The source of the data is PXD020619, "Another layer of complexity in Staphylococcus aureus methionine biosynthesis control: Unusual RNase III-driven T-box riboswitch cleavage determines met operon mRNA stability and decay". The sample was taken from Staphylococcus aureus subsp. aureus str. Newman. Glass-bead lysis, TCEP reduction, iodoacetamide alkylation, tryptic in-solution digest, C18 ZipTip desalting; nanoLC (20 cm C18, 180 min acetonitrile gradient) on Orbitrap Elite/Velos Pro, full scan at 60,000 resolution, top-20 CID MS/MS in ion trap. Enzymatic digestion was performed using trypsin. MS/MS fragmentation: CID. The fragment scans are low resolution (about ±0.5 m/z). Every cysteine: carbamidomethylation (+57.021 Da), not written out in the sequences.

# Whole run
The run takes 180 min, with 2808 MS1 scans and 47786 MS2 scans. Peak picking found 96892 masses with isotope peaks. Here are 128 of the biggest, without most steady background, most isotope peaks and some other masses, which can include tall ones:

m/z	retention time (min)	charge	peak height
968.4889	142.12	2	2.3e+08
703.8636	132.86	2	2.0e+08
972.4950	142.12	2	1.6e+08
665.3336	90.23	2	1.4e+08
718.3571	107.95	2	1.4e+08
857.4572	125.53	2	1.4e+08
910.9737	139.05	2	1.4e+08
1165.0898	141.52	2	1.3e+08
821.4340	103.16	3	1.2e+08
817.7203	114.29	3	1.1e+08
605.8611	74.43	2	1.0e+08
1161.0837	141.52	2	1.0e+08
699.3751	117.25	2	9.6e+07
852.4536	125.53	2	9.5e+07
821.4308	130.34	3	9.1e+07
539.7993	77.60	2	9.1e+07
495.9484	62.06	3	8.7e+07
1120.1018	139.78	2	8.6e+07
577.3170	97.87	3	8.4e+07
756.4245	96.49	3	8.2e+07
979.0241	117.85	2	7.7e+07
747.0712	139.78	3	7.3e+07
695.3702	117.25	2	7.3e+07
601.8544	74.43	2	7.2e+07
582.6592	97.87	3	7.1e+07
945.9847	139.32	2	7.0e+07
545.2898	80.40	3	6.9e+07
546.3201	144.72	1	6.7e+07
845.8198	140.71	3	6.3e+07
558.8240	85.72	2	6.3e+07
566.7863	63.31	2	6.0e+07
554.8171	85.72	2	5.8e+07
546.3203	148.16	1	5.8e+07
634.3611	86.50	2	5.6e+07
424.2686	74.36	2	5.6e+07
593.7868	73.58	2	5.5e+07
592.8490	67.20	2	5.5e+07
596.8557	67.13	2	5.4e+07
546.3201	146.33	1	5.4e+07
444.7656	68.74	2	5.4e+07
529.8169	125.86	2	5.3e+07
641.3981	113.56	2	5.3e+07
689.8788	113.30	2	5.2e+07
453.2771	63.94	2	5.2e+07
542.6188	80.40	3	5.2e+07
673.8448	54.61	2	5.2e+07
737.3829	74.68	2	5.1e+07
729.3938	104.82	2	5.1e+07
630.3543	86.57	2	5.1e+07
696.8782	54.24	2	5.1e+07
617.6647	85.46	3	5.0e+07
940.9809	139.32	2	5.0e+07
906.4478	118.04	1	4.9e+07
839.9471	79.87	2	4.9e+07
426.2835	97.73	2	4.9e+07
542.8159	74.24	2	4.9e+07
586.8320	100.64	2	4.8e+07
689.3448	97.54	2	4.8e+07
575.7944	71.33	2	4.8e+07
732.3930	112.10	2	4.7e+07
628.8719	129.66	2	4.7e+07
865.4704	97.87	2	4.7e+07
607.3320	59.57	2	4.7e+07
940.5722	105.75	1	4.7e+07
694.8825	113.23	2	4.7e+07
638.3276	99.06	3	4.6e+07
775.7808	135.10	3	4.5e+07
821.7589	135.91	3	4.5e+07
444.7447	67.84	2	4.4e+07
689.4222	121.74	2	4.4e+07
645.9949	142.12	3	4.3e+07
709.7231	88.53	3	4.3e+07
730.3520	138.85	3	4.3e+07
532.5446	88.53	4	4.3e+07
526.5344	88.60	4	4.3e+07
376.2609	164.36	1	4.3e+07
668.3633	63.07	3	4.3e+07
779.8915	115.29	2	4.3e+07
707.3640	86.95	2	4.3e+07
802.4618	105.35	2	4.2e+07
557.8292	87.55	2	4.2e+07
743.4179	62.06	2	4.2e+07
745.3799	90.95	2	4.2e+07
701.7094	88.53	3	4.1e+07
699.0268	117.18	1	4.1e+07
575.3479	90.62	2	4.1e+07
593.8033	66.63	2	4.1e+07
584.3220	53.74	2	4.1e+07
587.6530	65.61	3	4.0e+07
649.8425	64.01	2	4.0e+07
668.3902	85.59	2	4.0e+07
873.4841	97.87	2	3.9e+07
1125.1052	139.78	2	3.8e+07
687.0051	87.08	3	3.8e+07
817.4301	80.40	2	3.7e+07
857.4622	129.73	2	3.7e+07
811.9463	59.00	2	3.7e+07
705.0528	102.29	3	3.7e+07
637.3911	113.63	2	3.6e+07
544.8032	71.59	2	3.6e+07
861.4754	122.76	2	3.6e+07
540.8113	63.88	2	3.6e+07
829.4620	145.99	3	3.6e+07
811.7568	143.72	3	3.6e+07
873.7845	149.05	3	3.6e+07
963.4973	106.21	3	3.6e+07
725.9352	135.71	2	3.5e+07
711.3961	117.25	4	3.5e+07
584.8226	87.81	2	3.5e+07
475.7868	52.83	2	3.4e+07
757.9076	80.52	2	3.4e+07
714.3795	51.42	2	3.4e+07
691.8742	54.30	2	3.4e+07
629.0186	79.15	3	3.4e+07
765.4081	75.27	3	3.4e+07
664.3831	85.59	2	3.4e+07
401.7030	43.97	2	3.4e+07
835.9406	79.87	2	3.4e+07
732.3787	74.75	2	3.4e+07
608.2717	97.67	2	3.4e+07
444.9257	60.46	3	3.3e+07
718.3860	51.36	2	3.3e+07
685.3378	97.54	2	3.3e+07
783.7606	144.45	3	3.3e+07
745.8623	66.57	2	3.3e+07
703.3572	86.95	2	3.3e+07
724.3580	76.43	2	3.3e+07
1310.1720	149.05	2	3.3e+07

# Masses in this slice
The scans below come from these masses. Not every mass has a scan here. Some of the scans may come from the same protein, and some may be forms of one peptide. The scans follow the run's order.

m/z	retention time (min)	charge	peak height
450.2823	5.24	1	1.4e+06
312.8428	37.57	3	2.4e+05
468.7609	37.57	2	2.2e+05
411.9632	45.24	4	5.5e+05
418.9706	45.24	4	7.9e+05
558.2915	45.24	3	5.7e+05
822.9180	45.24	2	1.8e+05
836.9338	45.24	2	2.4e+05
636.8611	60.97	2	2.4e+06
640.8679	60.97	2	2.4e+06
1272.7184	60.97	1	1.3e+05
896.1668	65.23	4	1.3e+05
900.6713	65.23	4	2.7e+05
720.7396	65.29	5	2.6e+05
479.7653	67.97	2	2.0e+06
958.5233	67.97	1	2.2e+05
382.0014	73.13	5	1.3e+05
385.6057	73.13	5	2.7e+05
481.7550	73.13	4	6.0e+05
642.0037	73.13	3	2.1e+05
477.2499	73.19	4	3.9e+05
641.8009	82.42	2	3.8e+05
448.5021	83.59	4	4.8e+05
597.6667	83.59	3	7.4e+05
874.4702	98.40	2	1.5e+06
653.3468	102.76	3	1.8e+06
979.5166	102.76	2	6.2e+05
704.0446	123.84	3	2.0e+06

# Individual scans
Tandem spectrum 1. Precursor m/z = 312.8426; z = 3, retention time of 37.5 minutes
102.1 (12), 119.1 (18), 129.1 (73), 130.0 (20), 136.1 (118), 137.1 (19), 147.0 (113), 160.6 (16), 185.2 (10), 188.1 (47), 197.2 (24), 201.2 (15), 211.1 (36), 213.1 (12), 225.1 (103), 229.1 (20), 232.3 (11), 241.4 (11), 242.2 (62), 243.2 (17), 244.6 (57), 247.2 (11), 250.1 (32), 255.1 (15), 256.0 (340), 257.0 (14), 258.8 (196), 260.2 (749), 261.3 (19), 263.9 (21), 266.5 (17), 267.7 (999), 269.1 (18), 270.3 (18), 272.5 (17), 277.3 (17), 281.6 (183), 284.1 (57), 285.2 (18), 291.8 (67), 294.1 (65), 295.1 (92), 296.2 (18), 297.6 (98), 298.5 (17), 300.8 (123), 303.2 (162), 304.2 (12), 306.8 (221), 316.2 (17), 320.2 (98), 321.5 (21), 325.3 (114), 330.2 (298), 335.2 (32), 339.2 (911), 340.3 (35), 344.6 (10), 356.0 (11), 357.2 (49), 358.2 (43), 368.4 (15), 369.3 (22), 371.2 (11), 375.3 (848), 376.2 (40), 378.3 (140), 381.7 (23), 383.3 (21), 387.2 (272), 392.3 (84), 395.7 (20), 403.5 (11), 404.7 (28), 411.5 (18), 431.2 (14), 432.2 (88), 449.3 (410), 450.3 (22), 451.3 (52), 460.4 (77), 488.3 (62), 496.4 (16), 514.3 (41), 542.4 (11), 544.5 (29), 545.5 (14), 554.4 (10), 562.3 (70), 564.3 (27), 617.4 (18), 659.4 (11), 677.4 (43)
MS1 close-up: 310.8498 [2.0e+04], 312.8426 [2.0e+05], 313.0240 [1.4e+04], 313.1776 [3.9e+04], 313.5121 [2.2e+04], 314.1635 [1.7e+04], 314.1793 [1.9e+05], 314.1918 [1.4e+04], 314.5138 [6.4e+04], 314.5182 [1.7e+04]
Fragment annotation: 147.0 = y1 +K; 260.2 = y2 +L; 375.3 = y3 +D; 488.3 = y4 +L; 258.8 = y6+++ +RE; 320.2 = b2 +YR; 449.3 = b3 +E; 225.1 = b3++; 562.3 = b4 +L; 281.6 = b4++; 677.4 = b5 +D; 339.2 = b5++; 129.1 = y1-H2O; 242.2 = y2-H2O; 357.2 = y3-H2O; 378.3 = y6-H2O++; 303.2 = b2-NH3; 432.2 = b3-NH3; 330.2 = b5-H2O++; 306.8 = precursor-H2O+++; 136.1 = imm(Y); 376.2 = y3 iso1; 450.3 = b3 iso1
Leading candidate: YRELDLK
Probability correct: 0.98
Other candidates: n/a

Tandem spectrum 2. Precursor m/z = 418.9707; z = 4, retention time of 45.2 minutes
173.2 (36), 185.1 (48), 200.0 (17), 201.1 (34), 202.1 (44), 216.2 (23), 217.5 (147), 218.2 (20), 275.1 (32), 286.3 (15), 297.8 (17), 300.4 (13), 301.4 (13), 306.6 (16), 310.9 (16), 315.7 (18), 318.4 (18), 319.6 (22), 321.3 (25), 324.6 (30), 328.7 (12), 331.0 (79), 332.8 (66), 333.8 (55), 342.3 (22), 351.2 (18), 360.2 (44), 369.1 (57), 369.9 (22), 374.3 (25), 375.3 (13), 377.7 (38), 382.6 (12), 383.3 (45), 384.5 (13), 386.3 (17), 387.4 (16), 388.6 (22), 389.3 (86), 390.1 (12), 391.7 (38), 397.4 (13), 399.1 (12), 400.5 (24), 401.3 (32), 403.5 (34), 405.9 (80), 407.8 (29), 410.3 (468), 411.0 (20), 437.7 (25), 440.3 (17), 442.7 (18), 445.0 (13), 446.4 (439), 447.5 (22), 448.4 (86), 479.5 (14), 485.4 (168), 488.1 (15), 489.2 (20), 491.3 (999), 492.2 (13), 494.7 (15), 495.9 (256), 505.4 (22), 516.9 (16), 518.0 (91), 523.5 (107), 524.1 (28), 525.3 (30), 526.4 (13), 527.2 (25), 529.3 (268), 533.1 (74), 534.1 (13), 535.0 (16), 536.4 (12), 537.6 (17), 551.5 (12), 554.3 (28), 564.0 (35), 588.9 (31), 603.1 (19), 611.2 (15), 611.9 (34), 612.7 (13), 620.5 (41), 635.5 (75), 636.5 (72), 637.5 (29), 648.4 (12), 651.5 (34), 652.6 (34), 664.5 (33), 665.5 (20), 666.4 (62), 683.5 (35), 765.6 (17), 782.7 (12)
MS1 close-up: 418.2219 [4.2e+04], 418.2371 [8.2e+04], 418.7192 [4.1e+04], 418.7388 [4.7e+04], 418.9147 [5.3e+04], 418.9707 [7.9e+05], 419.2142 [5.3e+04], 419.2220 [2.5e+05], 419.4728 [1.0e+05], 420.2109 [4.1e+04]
Fragment annotation: 321.3 = y2 +K(+8.01)R(+10.01); 217.5 = y3++ +L; 389.3 = y6++ +IDD; 446.4 = y7++ +N; 495.9 = y8++ +V; 491.3 = y12+++; 529.3 = y13+++ +N; 202.1 = b2 +SN; 554.3 = b5 +ER(+10.01)G; 485.4 = y12-H2O+++; 523.5 = y13-H2O+++; 448.4 = y11+++ or b8++
Leading candidate: SNER(+10.01)GEVNIDDLK(+8.01)R(+10.01)
Probability correct: 0.99
Other candidates: n/a

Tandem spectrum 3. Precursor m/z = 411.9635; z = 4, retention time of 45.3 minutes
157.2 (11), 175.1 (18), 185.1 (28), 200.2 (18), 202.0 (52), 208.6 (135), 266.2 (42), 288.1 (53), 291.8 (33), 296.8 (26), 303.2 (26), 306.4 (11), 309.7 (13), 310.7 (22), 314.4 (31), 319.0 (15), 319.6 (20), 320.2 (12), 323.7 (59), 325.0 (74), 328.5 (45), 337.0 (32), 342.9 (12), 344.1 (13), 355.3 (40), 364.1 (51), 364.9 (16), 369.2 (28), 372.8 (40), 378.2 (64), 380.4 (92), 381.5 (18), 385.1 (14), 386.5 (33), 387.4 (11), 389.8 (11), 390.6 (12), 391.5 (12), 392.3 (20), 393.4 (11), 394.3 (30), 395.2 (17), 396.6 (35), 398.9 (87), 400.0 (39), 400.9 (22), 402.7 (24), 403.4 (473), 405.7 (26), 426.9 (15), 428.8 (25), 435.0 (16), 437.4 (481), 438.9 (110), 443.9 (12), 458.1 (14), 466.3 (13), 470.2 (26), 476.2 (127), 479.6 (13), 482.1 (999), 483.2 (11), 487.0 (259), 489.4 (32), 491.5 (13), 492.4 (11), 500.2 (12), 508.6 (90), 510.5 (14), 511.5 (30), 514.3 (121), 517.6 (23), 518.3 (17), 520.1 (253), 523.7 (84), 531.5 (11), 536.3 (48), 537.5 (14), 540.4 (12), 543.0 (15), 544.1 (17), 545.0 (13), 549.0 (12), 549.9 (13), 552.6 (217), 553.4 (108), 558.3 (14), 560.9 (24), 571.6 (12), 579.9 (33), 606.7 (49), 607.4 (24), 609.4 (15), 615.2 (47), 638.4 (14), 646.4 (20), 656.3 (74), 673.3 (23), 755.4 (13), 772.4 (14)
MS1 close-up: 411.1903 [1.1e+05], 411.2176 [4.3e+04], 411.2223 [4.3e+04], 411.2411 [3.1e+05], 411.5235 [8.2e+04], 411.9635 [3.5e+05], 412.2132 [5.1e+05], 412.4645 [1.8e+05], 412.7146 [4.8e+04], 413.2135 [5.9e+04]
Against scan 2, this peptide measures about 28.03 Da lighter. Shared peaks include that scan's b2. Shifted by that mass, divided by the ion's charge: that scan's y12+++ to 482.1, y13+++ to 520.1.
Fragment annotation: 208.6 = y3++ +LKR; 380.4 = y6++ +IDD; 437.4 = y7++ +N; 487.0 = y8++ +V; 579.9 = y10++ +GE; 438.9 = y11+++ +R; 482.1 = y12+++ +E; 520.1 = y13+++ +N; 202.0 = b2 +SN; 673.3 = b6; 185.1 = b2-NH3; 514.3 = y4-NH3 or y13-H2O+++
Leading candidate: SNERGEVNIDDLKR
Probability correct: 0.99
Other candidates: n/a

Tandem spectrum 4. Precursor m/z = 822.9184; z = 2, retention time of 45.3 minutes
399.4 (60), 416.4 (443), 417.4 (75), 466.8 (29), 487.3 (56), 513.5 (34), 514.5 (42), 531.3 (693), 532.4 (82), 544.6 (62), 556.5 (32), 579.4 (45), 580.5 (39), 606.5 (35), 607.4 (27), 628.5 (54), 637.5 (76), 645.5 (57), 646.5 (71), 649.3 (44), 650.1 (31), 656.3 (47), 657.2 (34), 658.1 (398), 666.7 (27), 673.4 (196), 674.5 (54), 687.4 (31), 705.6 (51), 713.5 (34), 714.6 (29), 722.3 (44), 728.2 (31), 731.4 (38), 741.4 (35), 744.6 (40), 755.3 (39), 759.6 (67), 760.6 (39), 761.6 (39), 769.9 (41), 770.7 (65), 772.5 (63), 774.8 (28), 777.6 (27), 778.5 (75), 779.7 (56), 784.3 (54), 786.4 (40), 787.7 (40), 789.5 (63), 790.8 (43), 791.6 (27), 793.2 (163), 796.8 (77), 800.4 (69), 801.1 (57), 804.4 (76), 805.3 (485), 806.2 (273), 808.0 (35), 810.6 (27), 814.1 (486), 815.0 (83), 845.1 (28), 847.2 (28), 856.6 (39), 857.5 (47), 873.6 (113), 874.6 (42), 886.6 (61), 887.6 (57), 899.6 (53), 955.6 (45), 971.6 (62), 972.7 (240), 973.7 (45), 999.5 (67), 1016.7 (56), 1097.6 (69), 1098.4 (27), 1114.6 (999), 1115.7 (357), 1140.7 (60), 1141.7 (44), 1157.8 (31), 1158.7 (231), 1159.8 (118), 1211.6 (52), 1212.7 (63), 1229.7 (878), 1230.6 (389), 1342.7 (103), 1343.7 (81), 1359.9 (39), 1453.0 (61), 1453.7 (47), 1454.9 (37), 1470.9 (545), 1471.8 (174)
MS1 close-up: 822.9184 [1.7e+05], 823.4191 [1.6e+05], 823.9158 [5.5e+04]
Fragment annotation: 416.4 = y3 +LKR; 531.3 = y4 +D; 646.5 = y5 +D; 759.6 = y6 +I; 873.6 = y7 +N; 972.7 = y8 +V; 1158.7 = y10 +GE; 658.1 = y11++ +R; 487.3 = b4; 673.4 = b6 +GE; 772.5 = b7 +V; 886.6 = b8 +N; 999.5 = b9 +I; 1114.6 = b10 +D; 1229.7 = b11 +D; 1342.7 = b12 +L; 1470.9 = b13 +K; 628.5 = y5-H2O; 856.6 = y7-NH3; 1140.7 = y10-H2O; 656.3 = b6-NH3; 1097.6 = b10-NH3; 1211.6 = b11-H2O; 1212.7 = b11-NH3; 971.6 = a9; 814.1 = precursor-H2O++; 417.4 = y3 iso1; 532.4 = y4 iso1; 674.5 = b6 iso1; 760.6 = y6 iso1; 874.6 = y7 iso1; 973.7 = y8 iso1; 1098.4 = b10-NH3 iso1; 1115.7 = b10 iso1; 1159.8 = y10 iso1; 1230.6 = b11 iso1; 1343.7 = b12 iso1; 1471.8 = b13 iso1
Leading candidate: SNERGEVNIDDLKR
Probability correct: 0.99
Other candidates: n/a

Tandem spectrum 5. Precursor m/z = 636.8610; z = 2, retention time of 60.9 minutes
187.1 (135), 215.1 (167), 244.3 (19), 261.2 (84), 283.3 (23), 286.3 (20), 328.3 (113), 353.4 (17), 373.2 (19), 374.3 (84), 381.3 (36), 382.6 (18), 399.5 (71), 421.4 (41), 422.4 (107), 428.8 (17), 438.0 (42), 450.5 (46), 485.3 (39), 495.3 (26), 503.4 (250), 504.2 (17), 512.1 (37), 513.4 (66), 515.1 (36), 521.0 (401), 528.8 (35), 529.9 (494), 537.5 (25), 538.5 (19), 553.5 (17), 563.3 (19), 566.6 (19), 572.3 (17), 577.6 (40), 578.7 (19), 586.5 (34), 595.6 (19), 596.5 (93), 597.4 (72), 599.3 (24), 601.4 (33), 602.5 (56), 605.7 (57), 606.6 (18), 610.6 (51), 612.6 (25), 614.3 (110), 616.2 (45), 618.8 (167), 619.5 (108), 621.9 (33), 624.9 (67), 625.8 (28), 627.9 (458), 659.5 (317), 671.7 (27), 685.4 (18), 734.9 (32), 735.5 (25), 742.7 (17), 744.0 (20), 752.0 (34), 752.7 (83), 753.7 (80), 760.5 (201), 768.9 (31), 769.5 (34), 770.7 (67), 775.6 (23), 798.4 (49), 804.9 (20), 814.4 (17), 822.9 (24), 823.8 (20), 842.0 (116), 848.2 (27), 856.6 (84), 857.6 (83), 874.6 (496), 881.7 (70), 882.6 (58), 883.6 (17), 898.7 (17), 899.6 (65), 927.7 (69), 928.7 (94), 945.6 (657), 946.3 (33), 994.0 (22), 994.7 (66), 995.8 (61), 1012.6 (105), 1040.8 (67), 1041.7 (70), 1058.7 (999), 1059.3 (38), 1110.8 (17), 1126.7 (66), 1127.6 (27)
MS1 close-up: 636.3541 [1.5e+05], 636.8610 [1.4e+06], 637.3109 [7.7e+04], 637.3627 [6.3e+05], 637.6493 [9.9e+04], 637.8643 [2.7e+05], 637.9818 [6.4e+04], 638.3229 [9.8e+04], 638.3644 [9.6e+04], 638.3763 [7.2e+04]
Fragment annotation: 261.2 = y2 +NK; 374.3 = y3 +I; 503.4 = y4 +E; 602.5 = y5 +V; 659.5 = y6 +G; 760.5 = y7 +T; 874.6 = y8 +N; 945.6 = y9 +A; 1058.7 = y10 +I; 529.9 = y10++; 215.1 = b2 +TI; 328.3 = b3 +I; 399.5 = b4 +A; 513.4 = b5 +N; 614.3 = b6 +T; 899.6 = b9 +GVE; 1012.6 = b10 +I; 1126.7 = b11 +N; 856.6 = y8-H2O; 927.7 = y9-H2O; 1041.7 = y10-NH3; 521.0 = y10-H2O++; 381.3 = b4-H2O; 495.3 = b5-H2O; 596.5 = b6-H2O; 994.7 = b10-H2O; 187.1 = a2; 627.9 = precursor-H2O++; 504.2 = y4 iso1; 1127.6 = b11 iso1
Leading candidate: TIIANTGVEINK
Probability correct: 0.99
Other candidates: n/a

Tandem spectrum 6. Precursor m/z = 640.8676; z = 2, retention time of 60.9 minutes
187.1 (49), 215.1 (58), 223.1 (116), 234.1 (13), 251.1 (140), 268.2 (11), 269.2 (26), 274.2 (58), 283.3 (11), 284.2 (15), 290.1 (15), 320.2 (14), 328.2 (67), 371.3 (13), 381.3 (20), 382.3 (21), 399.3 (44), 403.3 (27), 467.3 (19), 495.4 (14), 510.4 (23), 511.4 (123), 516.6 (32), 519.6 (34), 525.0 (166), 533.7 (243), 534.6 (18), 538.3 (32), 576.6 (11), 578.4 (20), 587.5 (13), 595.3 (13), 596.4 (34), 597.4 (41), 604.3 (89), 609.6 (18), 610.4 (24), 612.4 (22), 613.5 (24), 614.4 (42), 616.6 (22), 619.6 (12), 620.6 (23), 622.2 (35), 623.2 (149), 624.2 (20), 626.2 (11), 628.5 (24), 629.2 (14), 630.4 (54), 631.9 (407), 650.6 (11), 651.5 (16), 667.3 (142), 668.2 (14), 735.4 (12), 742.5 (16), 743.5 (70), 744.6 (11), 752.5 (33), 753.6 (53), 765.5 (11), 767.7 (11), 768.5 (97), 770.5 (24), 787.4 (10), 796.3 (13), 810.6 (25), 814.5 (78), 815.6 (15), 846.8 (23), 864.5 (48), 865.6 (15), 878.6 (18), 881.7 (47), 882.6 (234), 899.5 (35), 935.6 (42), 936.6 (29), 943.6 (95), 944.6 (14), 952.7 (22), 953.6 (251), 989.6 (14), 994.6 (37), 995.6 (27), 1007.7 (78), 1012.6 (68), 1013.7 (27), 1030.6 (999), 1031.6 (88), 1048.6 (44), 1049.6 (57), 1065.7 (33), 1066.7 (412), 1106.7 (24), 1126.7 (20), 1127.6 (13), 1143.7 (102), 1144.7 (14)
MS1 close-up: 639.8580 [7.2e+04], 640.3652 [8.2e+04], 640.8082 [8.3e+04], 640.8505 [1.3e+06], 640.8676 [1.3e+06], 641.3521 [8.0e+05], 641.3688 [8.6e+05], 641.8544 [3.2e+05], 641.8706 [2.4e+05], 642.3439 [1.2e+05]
Against scan 5, the neutral mass is about 8.01 Da heavier. Recurring here: scan 5's b2, b4, b6, b9 and b10. Moved by the same mass: scan 5's y2 to 269.2, y3 to 382.3, y4 to 511.4, y5 to 610.4, y6 to 667.3.
Fragment annotation: 269.2 = y2 +NK(+8.01); 382.3 = y3 +I; 511.4 = y4 +E; 610.4 = y5 +V; 667.3 = y6 +G; 768.5 = y7 +T; 882.6 = y8 +N; 953.6 = y9 +A; 1066.7 = y10 +I; 533.7 = y10++; 215.1 = b2 +TI; 399.3 = b4 +IA; 614.4 = b6 +NT; 770.5 = b8 +GV; 899.5 = b9 +E; 1012.6 = b10 +I; 251.1 = y2-H2O; 864.5 = y8-H2O; 935.6 = y9-H2O; 1048.6 = y10-H2O; 1049.6 = y10-NH3; 525.0 = y10-H2O++; 381.3 = b4-H2O; 596.4 = b6-H2O; 597.4 = b6-NH3; 752.5 = b8-H2O; 994.6 = b10-H2O; 187.1 = a2; 631.9 = precursor-H2O++; 668.2 = y6 iso1; 1013.7 = b10 iso1
Leading candidate: TIIANTGVEINK(+8.01)
Probability correct: 0.99
Other candidates: n/a

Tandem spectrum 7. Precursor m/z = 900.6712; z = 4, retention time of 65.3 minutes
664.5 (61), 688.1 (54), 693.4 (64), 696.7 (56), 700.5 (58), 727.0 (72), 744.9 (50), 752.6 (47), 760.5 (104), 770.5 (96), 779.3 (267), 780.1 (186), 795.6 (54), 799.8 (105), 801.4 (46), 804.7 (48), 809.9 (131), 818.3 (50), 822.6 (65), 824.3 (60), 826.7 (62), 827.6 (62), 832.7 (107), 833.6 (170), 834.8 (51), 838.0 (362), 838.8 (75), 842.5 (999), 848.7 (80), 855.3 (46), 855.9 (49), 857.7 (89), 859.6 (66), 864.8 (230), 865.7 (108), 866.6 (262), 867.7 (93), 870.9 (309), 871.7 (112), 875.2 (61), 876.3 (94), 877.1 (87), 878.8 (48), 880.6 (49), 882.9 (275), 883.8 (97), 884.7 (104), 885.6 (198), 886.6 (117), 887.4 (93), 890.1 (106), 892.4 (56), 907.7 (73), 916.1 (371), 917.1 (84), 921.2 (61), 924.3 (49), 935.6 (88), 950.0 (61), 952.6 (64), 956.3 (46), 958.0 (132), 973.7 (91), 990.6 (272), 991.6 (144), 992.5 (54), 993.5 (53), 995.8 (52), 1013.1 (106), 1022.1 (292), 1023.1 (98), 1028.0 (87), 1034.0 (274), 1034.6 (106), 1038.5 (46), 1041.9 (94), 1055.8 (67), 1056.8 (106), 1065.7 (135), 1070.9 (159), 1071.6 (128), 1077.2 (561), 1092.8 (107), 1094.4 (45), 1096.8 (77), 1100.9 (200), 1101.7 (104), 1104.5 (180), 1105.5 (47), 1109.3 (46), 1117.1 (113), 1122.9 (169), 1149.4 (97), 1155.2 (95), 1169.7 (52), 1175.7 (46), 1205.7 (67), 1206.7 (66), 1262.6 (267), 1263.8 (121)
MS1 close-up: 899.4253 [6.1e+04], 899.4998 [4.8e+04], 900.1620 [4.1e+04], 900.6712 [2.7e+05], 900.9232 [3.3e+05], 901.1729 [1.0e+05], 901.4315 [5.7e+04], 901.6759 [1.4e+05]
Fragment annotation: 664.5 = y6; 990.6 = y10; 1104.5 = y11 +N; 1205.7 = y12 +T; 1262.6 = y13 +G; 885.6 = y18++; 1077.2 = y31+++; 1109.3 = b10; 760.5 = b13++ +R(+10.01)DE; 809.9 = b14++ +V; 866.6 = b15++ +I; 916.1 = b16++ +V; 1022.1 = b18++ +PD; 1065.7 = b19++ +S; 870.9 = b24+++; 1263.8 = y13 iso1
Leading candidate: AYHENNGEGHR(+10.01)DEVIVPDSAHGTNPASASFAGFK(+8.01)
Probability correct: 0.99
Other candidates: n/a

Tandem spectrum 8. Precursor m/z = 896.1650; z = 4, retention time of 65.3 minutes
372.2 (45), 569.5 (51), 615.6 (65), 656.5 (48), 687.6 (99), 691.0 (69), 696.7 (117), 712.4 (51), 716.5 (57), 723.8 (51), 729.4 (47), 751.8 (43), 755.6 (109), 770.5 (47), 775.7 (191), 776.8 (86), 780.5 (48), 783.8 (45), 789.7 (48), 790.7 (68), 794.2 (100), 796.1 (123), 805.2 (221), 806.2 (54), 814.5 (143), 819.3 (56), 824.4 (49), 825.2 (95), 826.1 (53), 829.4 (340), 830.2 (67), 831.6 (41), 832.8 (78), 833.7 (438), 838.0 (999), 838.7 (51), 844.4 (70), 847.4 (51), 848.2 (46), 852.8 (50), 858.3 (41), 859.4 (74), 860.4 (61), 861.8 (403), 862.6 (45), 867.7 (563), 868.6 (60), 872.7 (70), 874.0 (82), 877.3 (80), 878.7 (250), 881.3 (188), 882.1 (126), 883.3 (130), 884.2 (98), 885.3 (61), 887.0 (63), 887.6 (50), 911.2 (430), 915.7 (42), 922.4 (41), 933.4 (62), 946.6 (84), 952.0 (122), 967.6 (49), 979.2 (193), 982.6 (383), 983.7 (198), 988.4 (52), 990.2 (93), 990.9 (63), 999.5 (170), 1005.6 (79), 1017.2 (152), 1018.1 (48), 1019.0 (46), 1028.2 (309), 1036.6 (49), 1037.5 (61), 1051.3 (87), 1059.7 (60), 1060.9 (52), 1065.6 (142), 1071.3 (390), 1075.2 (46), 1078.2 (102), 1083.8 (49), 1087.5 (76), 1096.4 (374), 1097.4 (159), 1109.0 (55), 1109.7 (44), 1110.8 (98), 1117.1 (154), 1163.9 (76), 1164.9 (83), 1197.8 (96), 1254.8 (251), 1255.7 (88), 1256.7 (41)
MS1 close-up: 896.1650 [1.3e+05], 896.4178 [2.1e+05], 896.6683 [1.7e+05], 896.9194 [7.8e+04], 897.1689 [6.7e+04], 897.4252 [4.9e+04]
Fragment annotation: 569.5 = y5; 656.5 = y6 +S; 814.5 = y8 +SA; 982.6 = y10 +PA; 1197.8 = y12 +TN; 1254.8 = y13 +G; 696.7 = y14++ +H; 775.7 = y16++ +SA; 881.3 = y18++ +PD; 952.0 = y28+++; 990.2 = y29+++ +N; 1028.2 = y30+++ +N; 1071.3 = y31+++ +E; 372.2 = b3 +AYH; 729.4 = b6 +ENN; 1109.7 = b10; 755.6 = b13++ +RDE; 805.2 = b14++ +V; 861.8 = b15++ +I; 911.2 = b16++ +V; 1017.2 = b18++ +PD; 1164.9 = b21++ +SAH; 867.7 = b24+++ +GTN; 1078.2 = b31+++; 796.1 = b22+++ or b14-H2O++; 1096.4 = b20++ or y11; 983.7 = y10 iso1; 1255.7 = y13 iso1
Leading candidate: AYHENNGEGHRDEVIVPDSAHGTNPASASFAGFK
Probability correct: 0.99
Other candidates: n/a

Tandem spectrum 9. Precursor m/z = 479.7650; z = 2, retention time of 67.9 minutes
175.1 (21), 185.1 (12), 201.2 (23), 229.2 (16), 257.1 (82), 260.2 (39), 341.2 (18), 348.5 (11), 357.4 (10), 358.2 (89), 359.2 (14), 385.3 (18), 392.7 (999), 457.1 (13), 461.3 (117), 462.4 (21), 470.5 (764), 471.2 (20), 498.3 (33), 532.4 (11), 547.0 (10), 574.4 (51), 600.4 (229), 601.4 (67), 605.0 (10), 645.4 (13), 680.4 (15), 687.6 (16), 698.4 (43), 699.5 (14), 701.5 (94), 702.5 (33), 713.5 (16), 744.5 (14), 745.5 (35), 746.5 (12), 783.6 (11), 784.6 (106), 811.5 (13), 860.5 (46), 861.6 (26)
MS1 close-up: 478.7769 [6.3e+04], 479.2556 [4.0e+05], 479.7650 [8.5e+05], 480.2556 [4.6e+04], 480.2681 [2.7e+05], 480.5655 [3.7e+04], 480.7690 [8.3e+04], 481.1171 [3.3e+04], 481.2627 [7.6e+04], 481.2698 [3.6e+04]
Fragment annotation: 461.3 = y3 +FER(+10.01); 574.4 = y4 +I; 784.6 = y6 +PL; 392.7 = y6++; 175.1 = b2 +SS; 385.3 = b4 +PL; 498.3 = b5 +I; 470.5 = precursor-H2O++; 462.4 = y3 iso1
Leading candidate: SSPLIFER(+10.01)
Probability correct: 0.99
Other candidates: n/a

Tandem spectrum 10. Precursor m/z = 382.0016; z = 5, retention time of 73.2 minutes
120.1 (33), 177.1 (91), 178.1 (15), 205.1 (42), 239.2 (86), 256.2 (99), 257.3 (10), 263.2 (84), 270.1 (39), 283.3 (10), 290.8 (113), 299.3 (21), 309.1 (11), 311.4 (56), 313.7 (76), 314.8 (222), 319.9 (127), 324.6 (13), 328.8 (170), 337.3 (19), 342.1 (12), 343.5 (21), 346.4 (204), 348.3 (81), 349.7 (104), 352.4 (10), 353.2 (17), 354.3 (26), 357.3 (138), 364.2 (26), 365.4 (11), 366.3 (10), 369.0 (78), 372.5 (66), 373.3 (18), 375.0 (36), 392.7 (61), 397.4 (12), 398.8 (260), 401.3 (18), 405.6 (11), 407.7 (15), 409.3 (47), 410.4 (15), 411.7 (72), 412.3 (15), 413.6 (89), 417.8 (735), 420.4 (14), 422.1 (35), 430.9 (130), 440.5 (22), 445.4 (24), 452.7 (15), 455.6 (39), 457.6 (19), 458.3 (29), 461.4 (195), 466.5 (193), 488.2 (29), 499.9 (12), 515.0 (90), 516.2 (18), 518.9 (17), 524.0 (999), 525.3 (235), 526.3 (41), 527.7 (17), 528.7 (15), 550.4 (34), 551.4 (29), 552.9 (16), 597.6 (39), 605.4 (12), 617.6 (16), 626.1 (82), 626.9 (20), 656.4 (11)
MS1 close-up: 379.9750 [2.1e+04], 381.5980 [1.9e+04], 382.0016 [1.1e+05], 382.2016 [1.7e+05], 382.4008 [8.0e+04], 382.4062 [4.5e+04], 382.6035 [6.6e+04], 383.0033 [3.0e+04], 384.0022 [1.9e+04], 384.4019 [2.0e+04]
Fragment annotation: 466.5 = y8++; 349.7 = y9+++ +D; 398.8 = y10+++ +F; 626.1 = y11++ +G; 417.8 = y11+++; 461.4 = y12+++ +M; 256.2 = b2 +VR; 177.1 = b3++ +P; 525.3 = b5 +GD; 263.2 = b5++; 328.8 = b6++ +M; 357.3 = b7++ +G; 488.2 = b9++ +FD; 239.2 = b2-NH3; 430.9 = b8++ or y7++; 515.0 = b10-H2O++ or y9-H2O++; 524.0 = y9++ or b10++; 120.1 = imm(F); 526.3 = b5 iso1
Leading candidate: VRPGDMGFDAVHLNLHK
Probability correct: 0.99
Other candidates: n/a

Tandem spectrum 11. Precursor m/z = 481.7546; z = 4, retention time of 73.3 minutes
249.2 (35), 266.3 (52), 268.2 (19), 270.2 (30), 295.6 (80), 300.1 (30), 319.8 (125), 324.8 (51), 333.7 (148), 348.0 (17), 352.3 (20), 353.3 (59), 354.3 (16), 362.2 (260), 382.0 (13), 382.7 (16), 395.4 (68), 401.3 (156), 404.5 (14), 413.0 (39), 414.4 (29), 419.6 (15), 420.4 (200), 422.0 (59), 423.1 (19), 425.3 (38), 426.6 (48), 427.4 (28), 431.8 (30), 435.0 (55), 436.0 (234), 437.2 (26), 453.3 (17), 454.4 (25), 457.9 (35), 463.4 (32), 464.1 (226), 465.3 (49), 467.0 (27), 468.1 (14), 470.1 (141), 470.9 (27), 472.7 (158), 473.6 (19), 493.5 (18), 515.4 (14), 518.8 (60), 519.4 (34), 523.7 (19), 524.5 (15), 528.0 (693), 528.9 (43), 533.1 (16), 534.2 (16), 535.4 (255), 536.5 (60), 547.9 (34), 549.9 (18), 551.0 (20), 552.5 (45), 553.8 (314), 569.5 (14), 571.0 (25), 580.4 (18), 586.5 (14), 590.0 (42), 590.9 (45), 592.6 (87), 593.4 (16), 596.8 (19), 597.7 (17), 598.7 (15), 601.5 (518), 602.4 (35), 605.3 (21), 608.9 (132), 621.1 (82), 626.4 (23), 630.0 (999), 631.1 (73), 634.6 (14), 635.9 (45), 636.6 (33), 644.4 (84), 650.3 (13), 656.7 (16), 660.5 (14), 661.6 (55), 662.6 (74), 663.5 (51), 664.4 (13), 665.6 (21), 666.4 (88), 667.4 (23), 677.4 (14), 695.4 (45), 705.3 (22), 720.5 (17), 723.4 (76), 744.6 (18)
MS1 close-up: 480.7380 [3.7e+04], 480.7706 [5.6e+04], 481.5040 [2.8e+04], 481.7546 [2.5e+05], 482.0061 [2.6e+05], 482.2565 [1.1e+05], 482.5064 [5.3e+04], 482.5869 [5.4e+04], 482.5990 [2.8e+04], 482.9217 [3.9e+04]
Fragment annotation: 519.4 = y4; 528.0 = y9++; 601.5 = y10++ +F; 401.3 = y10+++; 630.0 = y11++ +G; 464.1 = y12+++ +M; 553.8 = y15+++ +PGD; 266.3 = b2 +VR(+10.01); 420.4 = b4 +PG; 535.4 = b5 +D; 666.4 = b6 +M; 333.7 = b6++; 723.4 = b7 +G; 362.2 = b7++; 436.0 = b8++ +F; 592.6 = y10-H2O++; 621.1 = y11-H2O++; 536.5 = b5 iso1; 667.4 = b6 iso1
Leading candidate: VR(+10.01)PGDMGFDAVHLNLHK(+8.01)
Probability correct: 0.99
Other candidates: n/a

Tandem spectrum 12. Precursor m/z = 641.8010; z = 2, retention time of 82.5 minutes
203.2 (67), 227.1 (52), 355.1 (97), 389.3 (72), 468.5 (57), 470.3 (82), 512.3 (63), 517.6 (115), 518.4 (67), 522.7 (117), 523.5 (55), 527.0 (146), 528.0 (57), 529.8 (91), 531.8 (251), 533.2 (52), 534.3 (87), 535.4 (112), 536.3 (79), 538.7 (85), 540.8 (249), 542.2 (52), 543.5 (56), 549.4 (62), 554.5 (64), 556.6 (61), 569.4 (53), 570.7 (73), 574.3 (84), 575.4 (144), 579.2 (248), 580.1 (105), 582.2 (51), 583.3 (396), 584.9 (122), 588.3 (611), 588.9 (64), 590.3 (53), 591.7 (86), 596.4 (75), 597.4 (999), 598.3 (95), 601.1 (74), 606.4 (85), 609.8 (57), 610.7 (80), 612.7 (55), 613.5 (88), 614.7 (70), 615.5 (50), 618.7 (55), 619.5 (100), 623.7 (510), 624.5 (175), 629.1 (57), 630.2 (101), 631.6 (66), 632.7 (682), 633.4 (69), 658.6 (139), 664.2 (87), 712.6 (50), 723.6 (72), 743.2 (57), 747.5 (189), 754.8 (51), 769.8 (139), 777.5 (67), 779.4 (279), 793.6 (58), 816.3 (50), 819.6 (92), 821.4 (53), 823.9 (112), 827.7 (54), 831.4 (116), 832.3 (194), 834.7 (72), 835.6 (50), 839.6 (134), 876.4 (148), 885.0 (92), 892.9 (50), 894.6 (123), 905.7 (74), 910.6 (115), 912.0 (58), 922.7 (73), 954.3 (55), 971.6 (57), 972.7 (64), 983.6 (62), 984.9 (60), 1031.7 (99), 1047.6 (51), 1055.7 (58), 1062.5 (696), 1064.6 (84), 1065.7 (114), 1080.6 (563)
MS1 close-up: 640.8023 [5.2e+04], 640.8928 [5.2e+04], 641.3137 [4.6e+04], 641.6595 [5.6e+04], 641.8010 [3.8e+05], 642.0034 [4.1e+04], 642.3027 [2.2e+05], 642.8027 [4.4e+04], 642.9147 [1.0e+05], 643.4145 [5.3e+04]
Fragment annotation: 203.2 = y2 +LA; 389.3 = y3 +W; 619.5 = y5 +ET; 747.5 = y6 +K; 910.6 = y7 +Y; 664.2 = b5; 793.6 = b6 +E; 894.6 = b7 +T; 1080.6 = b8 +W; 597.4 = b9++ +L; 227.1 = b2-H2O; 355.1 = b3-H2O; 518.4 = b4-H2O; 876.4 = b7-H2O; 1062.5 = b8-H2O; 632.7 = precursor-H2O++
Leading candidate: EDQYKETWLA
Probability correct: 0.99
Other candidates: n/a

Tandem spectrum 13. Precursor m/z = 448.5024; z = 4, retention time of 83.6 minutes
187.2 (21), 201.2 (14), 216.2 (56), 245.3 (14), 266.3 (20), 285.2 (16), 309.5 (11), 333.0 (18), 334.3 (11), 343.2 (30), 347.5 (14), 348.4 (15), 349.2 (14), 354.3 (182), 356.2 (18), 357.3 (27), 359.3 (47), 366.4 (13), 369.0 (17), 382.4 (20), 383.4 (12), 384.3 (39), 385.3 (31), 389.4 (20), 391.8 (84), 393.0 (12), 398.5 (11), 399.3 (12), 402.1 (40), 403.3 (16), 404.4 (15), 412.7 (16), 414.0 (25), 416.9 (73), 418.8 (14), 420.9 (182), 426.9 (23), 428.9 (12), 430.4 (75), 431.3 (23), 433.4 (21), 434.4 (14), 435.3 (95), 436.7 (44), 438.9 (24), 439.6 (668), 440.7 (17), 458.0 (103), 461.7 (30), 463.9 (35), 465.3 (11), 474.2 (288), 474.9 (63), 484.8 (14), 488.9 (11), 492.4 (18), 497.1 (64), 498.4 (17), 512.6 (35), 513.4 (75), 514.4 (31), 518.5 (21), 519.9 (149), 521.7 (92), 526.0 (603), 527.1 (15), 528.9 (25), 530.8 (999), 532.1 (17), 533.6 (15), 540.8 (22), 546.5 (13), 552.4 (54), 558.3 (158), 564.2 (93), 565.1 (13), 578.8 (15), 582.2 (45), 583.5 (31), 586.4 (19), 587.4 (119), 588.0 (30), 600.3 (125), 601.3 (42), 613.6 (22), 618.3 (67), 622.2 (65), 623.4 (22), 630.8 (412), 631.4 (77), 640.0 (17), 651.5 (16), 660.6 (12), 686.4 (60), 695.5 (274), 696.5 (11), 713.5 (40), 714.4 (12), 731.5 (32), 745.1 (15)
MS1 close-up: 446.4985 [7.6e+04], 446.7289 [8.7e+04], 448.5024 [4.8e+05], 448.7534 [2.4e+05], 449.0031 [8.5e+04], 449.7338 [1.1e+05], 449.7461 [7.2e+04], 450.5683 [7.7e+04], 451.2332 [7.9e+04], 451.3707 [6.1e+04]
Fragment annotation: 474.2 = y7++; 530.8 = y8++ +L; 354.3 = y8+++; 587.4 = y9++ +L; 630.8 = y10++ +S; 695.5 = y11++ +E; 526.0 = y13+++ +SV; 216.2 = b2 +TN; 402.1 = b4 +SV; 618.3 = b6 +ES; 731.5 = b7 +L; 600.3 = b6-H2O; 564.2 = y14+++ or y4-NH3
Leading candidate: TNSVESLLDDK(+8.01)FIR(+10.01)K(+8.01)
Probability correct: 0.99
Other candidates: n/a

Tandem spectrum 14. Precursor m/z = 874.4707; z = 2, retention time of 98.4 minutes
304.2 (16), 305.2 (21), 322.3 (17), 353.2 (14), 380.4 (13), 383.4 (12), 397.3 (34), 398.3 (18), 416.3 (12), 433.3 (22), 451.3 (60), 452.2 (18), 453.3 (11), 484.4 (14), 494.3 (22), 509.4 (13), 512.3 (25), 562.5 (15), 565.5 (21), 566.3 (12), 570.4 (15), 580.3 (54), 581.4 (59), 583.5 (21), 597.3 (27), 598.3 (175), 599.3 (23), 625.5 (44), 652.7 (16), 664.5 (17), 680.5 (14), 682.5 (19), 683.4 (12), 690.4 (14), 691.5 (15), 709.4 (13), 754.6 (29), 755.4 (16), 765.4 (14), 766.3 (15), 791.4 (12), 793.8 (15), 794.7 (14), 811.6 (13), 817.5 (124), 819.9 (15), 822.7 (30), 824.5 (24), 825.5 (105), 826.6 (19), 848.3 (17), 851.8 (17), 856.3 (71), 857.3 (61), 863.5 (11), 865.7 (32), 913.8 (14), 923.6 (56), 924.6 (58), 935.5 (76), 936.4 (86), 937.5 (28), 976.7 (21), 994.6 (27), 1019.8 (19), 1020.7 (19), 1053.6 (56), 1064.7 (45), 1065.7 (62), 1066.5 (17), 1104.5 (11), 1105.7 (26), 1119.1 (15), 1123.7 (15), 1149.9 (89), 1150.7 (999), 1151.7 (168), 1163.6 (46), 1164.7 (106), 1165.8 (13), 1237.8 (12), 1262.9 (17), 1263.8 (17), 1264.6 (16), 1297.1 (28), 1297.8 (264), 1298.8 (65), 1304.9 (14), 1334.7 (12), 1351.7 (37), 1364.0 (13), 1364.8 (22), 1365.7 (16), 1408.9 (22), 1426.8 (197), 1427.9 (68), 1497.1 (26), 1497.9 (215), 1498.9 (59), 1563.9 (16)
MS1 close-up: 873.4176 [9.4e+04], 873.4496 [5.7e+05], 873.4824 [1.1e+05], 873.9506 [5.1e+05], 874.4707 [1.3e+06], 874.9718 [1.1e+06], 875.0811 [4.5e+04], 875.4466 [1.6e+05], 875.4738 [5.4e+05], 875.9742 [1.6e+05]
Fragment annotation: 397.3 = y3 +LVR(+10.01); 512.3 = y4 +D; 625.5 = y5 +L; 754.6 = y6 +E; 825.5 = y7 +A; 924.6 = y8 +V; 1053.6 = y9 +E; 1150.7 = y10 +P; 1297.8 = y11 +F; 1426.8 = y12 +E; 1497.9 = y13 +A; 817.5 = y14++ +K(+8.01); 451.3 = b4; 598.3 = b5 +F; 824.5 = b7 +PE; 923.6 = b8 +V; 994.6 = b9 +A; 1351.7 = b12 +ELD; 494.3 = y4-H2O; 1408.9 = y12-H2O; 305.2 = b3-NH3; 433.3 = b4-H2O; 580.3 = b5-H2O; 581.4 = b5-NH3; 1105.7 = b10-H2O; 865.7 = precursor-H2O++; 452.2 = b4 iso1; 599.3 = b5 iso1; 755.4 = y6 iso1; 826.6 = y7 iso1; 1151.7 = y10 iso1; 1298.8 = y11 iso1; 1427.9 = y12 iso1; 1498.9 = y13 iso1
Leading candidate: NK(+8.01)AEFPEVAELDLVR(+10.01)
Probability correct: 0.99
Other candidates: n/a

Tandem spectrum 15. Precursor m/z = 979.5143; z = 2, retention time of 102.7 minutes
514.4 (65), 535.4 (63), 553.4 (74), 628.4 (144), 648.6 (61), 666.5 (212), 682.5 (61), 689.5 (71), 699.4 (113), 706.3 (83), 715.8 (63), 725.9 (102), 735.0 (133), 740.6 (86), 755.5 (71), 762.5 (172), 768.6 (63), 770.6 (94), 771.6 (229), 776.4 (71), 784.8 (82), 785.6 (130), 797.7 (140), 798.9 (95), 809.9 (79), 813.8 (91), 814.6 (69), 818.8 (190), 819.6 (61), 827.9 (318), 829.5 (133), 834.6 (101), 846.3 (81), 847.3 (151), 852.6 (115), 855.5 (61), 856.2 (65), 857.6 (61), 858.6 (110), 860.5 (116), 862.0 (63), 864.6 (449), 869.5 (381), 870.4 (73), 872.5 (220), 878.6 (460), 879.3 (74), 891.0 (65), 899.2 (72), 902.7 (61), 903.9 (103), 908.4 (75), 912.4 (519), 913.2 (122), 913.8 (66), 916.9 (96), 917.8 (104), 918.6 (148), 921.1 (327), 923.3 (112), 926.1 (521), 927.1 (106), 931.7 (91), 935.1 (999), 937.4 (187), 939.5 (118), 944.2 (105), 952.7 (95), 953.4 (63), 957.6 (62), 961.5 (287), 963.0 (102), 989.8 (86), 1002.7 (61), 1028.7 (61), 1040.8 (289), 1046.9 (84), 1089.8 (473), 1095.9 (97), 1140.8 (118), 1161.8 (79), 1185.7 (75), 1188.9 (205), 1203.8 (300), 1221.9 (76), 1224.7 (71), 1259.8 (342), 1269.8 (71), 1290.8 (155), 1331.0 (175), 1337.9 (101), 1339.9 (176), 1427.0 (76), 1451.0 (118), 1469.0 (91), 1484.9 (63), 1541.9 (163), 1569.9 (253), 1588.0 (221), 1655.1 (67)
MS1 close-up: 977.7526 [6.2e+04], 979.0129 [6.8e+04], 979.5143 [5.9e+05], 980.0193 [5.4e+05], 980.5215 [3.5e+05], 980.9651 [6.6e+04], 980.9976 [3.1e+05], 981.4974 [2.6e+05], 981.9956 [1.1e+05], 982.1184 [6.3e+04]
Compared with scan 12, this peptide measures about 675.43 Da heavier. Shifted by that mass, divided by the ion's charge: scan 12's b5 to 1339.9 (b11 here), b6 to 1469.0 (b12 here), b7 to 1569.9 (b13 here), b9++ to 935.1 (b15++ here).
Fragment annotation: 755.5 = y6; 918.6 = y7 +Y; 1161.8 = y9 +DQ; 1290.8 = y10 +E; 1427.0 = y11 +K(+8.01); 872.5 = y14++ +LGF; 923.3 = y15++ +T; 797.7 = b7; 1040.8 = b9 +DQ; 1203.8 = b10 +Y; 1339.9 = b11 +K(+8.01); 1469.0 = b12 +E; 1569.9 = b13 +T; 878.6 = b14++ +W; 935.1 = b15++ +L; 1028.7 = y8-H2O; 514.4 = b5-H2O; 1185.7 = b10-H2O; 1541.9 = a13
Leading candidate: ITLGFK(+8.01)EDQYK(+8.01)ETWLA
Probability correct: 0.99
Other candidates: n/a

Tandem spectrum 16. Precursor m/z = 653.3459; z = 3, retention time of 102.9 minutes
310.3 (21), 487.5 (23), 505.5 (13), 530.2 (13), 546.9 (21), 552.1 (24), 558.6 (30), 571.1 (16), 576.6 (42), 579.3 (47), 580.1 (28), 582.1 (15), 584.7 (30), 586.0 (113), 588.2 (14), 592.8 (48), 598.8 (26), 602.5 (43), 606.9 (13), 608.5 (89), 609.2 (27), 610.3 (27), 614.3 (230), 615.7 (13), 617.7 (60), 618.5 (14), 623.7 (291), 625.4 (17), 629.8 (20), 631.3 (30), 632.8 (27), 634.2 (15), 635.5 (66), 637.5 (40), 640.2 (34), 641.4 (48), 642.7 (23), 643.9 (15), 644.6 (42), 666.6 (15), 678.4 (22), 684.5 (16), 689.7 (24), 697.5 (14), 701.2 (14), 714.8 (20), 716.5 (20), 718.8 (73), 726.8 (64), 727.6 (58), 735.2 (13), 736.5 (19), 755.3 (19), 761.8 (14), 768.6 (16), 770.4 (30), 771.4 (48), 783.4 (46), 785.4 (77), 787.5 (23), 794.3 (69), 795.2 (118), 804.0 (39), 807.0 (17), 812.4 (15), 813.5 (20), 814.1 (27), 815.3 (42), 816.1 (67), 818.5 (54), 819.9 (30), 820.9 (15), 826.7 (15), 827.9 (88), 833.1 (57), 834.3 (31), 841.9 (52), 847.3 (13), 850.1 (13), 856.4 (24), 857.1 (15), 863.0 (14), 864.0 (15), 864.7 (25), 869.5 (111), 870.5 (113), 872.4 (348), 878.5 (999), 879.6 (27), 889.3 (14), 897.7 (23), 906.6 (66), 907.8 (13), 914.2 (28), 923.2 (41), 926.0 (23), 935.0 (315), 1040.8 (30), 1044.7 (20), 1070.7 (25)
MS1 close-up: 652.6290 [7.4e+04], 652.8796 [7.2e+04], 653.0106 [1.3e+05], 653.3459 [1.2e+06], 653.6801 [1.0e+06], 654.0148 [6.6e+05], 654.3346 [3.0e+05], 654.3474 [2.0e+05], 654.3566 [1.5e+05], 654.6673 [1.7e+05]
Same neutral mass as scan 15, at another charge and at about the same time. Shared peaks include scan 15's b14++, b15++ and y14++.
Fragment annotation: 872.4 = y14++; 878.5 = b14++; 586.0 = b14+++; 935.0 = b15++ +L; 623.7 = b15+++; 869.5 = b14-H2O++
Leading candidate: ITLGFK(+8.01)EDQYK(+8.01)ETWLA
Probability correct: 0.99
Other candidates: n/a

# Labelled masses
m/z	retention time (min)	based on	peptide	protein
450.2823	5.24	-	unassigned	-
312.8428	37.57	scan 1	YRELDLK	Uncharacterized protein (A0A0H3KF92)
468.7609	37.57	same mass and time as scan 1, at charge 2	YRELDLK	Uncharacterized protein (A0A0H3KF92)
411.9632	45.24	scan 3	SNERGEVNIDDLKR	gcvPB
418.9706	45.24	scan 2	SNER(+10.01)GEVNIDDLK(+8.01)R(+10.01)	gcvPB
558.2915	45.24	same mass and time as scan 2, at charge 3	SNER(+10.01)GEVNIDDLK(+8.01)R(+10.01)	gcvPB
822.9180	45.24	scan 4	SNERGEVNIDDLKR	gcvPB
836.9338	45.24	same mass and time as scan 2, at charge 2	SNER(+10.01)GEVNIDDLK(+8.01)R(+10.01)	gcvPB
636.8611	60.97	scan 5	TIIANTGVEINK	Uncharacterized protein (A0A0H3KF92)
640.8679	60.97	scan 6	TIIANTGVEINK(+8.01)	Uncharacterized protein (A0A0H3KF92)
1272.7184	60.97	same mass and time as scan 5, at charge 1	TIIANTGVEINK	Uncharacterized protein (A0A0H3KF92)
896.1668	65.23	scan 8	AYHENNGEGHRDEVIVPDSAHGTNPASASFAGFK	gcvPB
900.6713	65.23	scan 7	AYHENNGEGHR(+10.01)DEVIVPDSAHGTNPASASFAGFK(+8.01)	gcvPB
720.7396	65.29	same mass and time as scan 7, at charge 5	AYHENNGEGHR(+10.01)DEVIVPDSAHGTNPASASFAGFK(+8.01)	gcvPB
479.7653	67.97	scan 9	SSPLIFER(+10.01)	gcvPB
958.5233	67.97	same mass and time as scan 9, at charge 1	SSPLIFER(+10.01)	gcvPB
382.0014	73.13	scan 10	VRPGDMGFDAVHLNLHK	gcvPB
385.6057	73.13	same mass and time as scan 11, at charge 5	VR(+10.01)PGDMGFDAVHLNLHK(+8.01)	gcvPB
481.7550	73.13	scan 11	VR(+10.01)PGDMGFDAVHLNLHK(+8.01)	gcvPB
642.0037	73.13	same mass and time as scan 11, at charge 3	VR(+10.01)PGDMGFDAVHLNLHK(+8.01)	gcvPB
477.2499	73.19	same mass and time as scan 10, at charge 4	VRPGDMGFDAVHLNLHK	gcvPB
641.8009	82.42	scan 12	EDQYKETWLA	Uncharacterized protein (A0A0H3KF92)
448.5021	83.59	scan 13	TNSVESLLDDK(+8.01)FIR(+10.01)K(+8.01)	gcvPB
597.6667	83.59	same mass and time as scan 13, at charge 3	TNSVESLLDDK(+8.01)FIR(+10.01)K(+8.01)	gcvPB
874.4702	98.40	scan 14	NK(+8.01)AEFPEVAELDLVR(+10.01)	gcvPB
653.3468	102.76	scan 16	ITLGFK(+8.01)EDQYK(+8.01)ETWLA	Uncharacterized protein (A0A0H3KF92)
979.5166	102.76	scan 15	ITLGFK(+8.01)EDQYK(+8.01)ETWLA	Uncharacterized protein (A0A0H3KF92)
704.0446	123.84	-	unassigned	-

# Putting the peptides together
- Scans 1, 5, 6, 12, 15 and 16: 4 peptides of Uncharacterized protein (NWMN_0775, A0A0H3KF92). These scans cover residues 44-55, 64-70 and 103-118 of its 118 residues.
- Scans 2, 3, 4, 7, 8, 9, 10, 11, 13 and 14: 6 peptides of Probable glycine dehydrogenase (decarboxylating) subunit 2 (gcvPB, A6QH79). These scans cover residues 5-12, 29-58, 153-186, 192-205 and 257-273 of its 490 residues.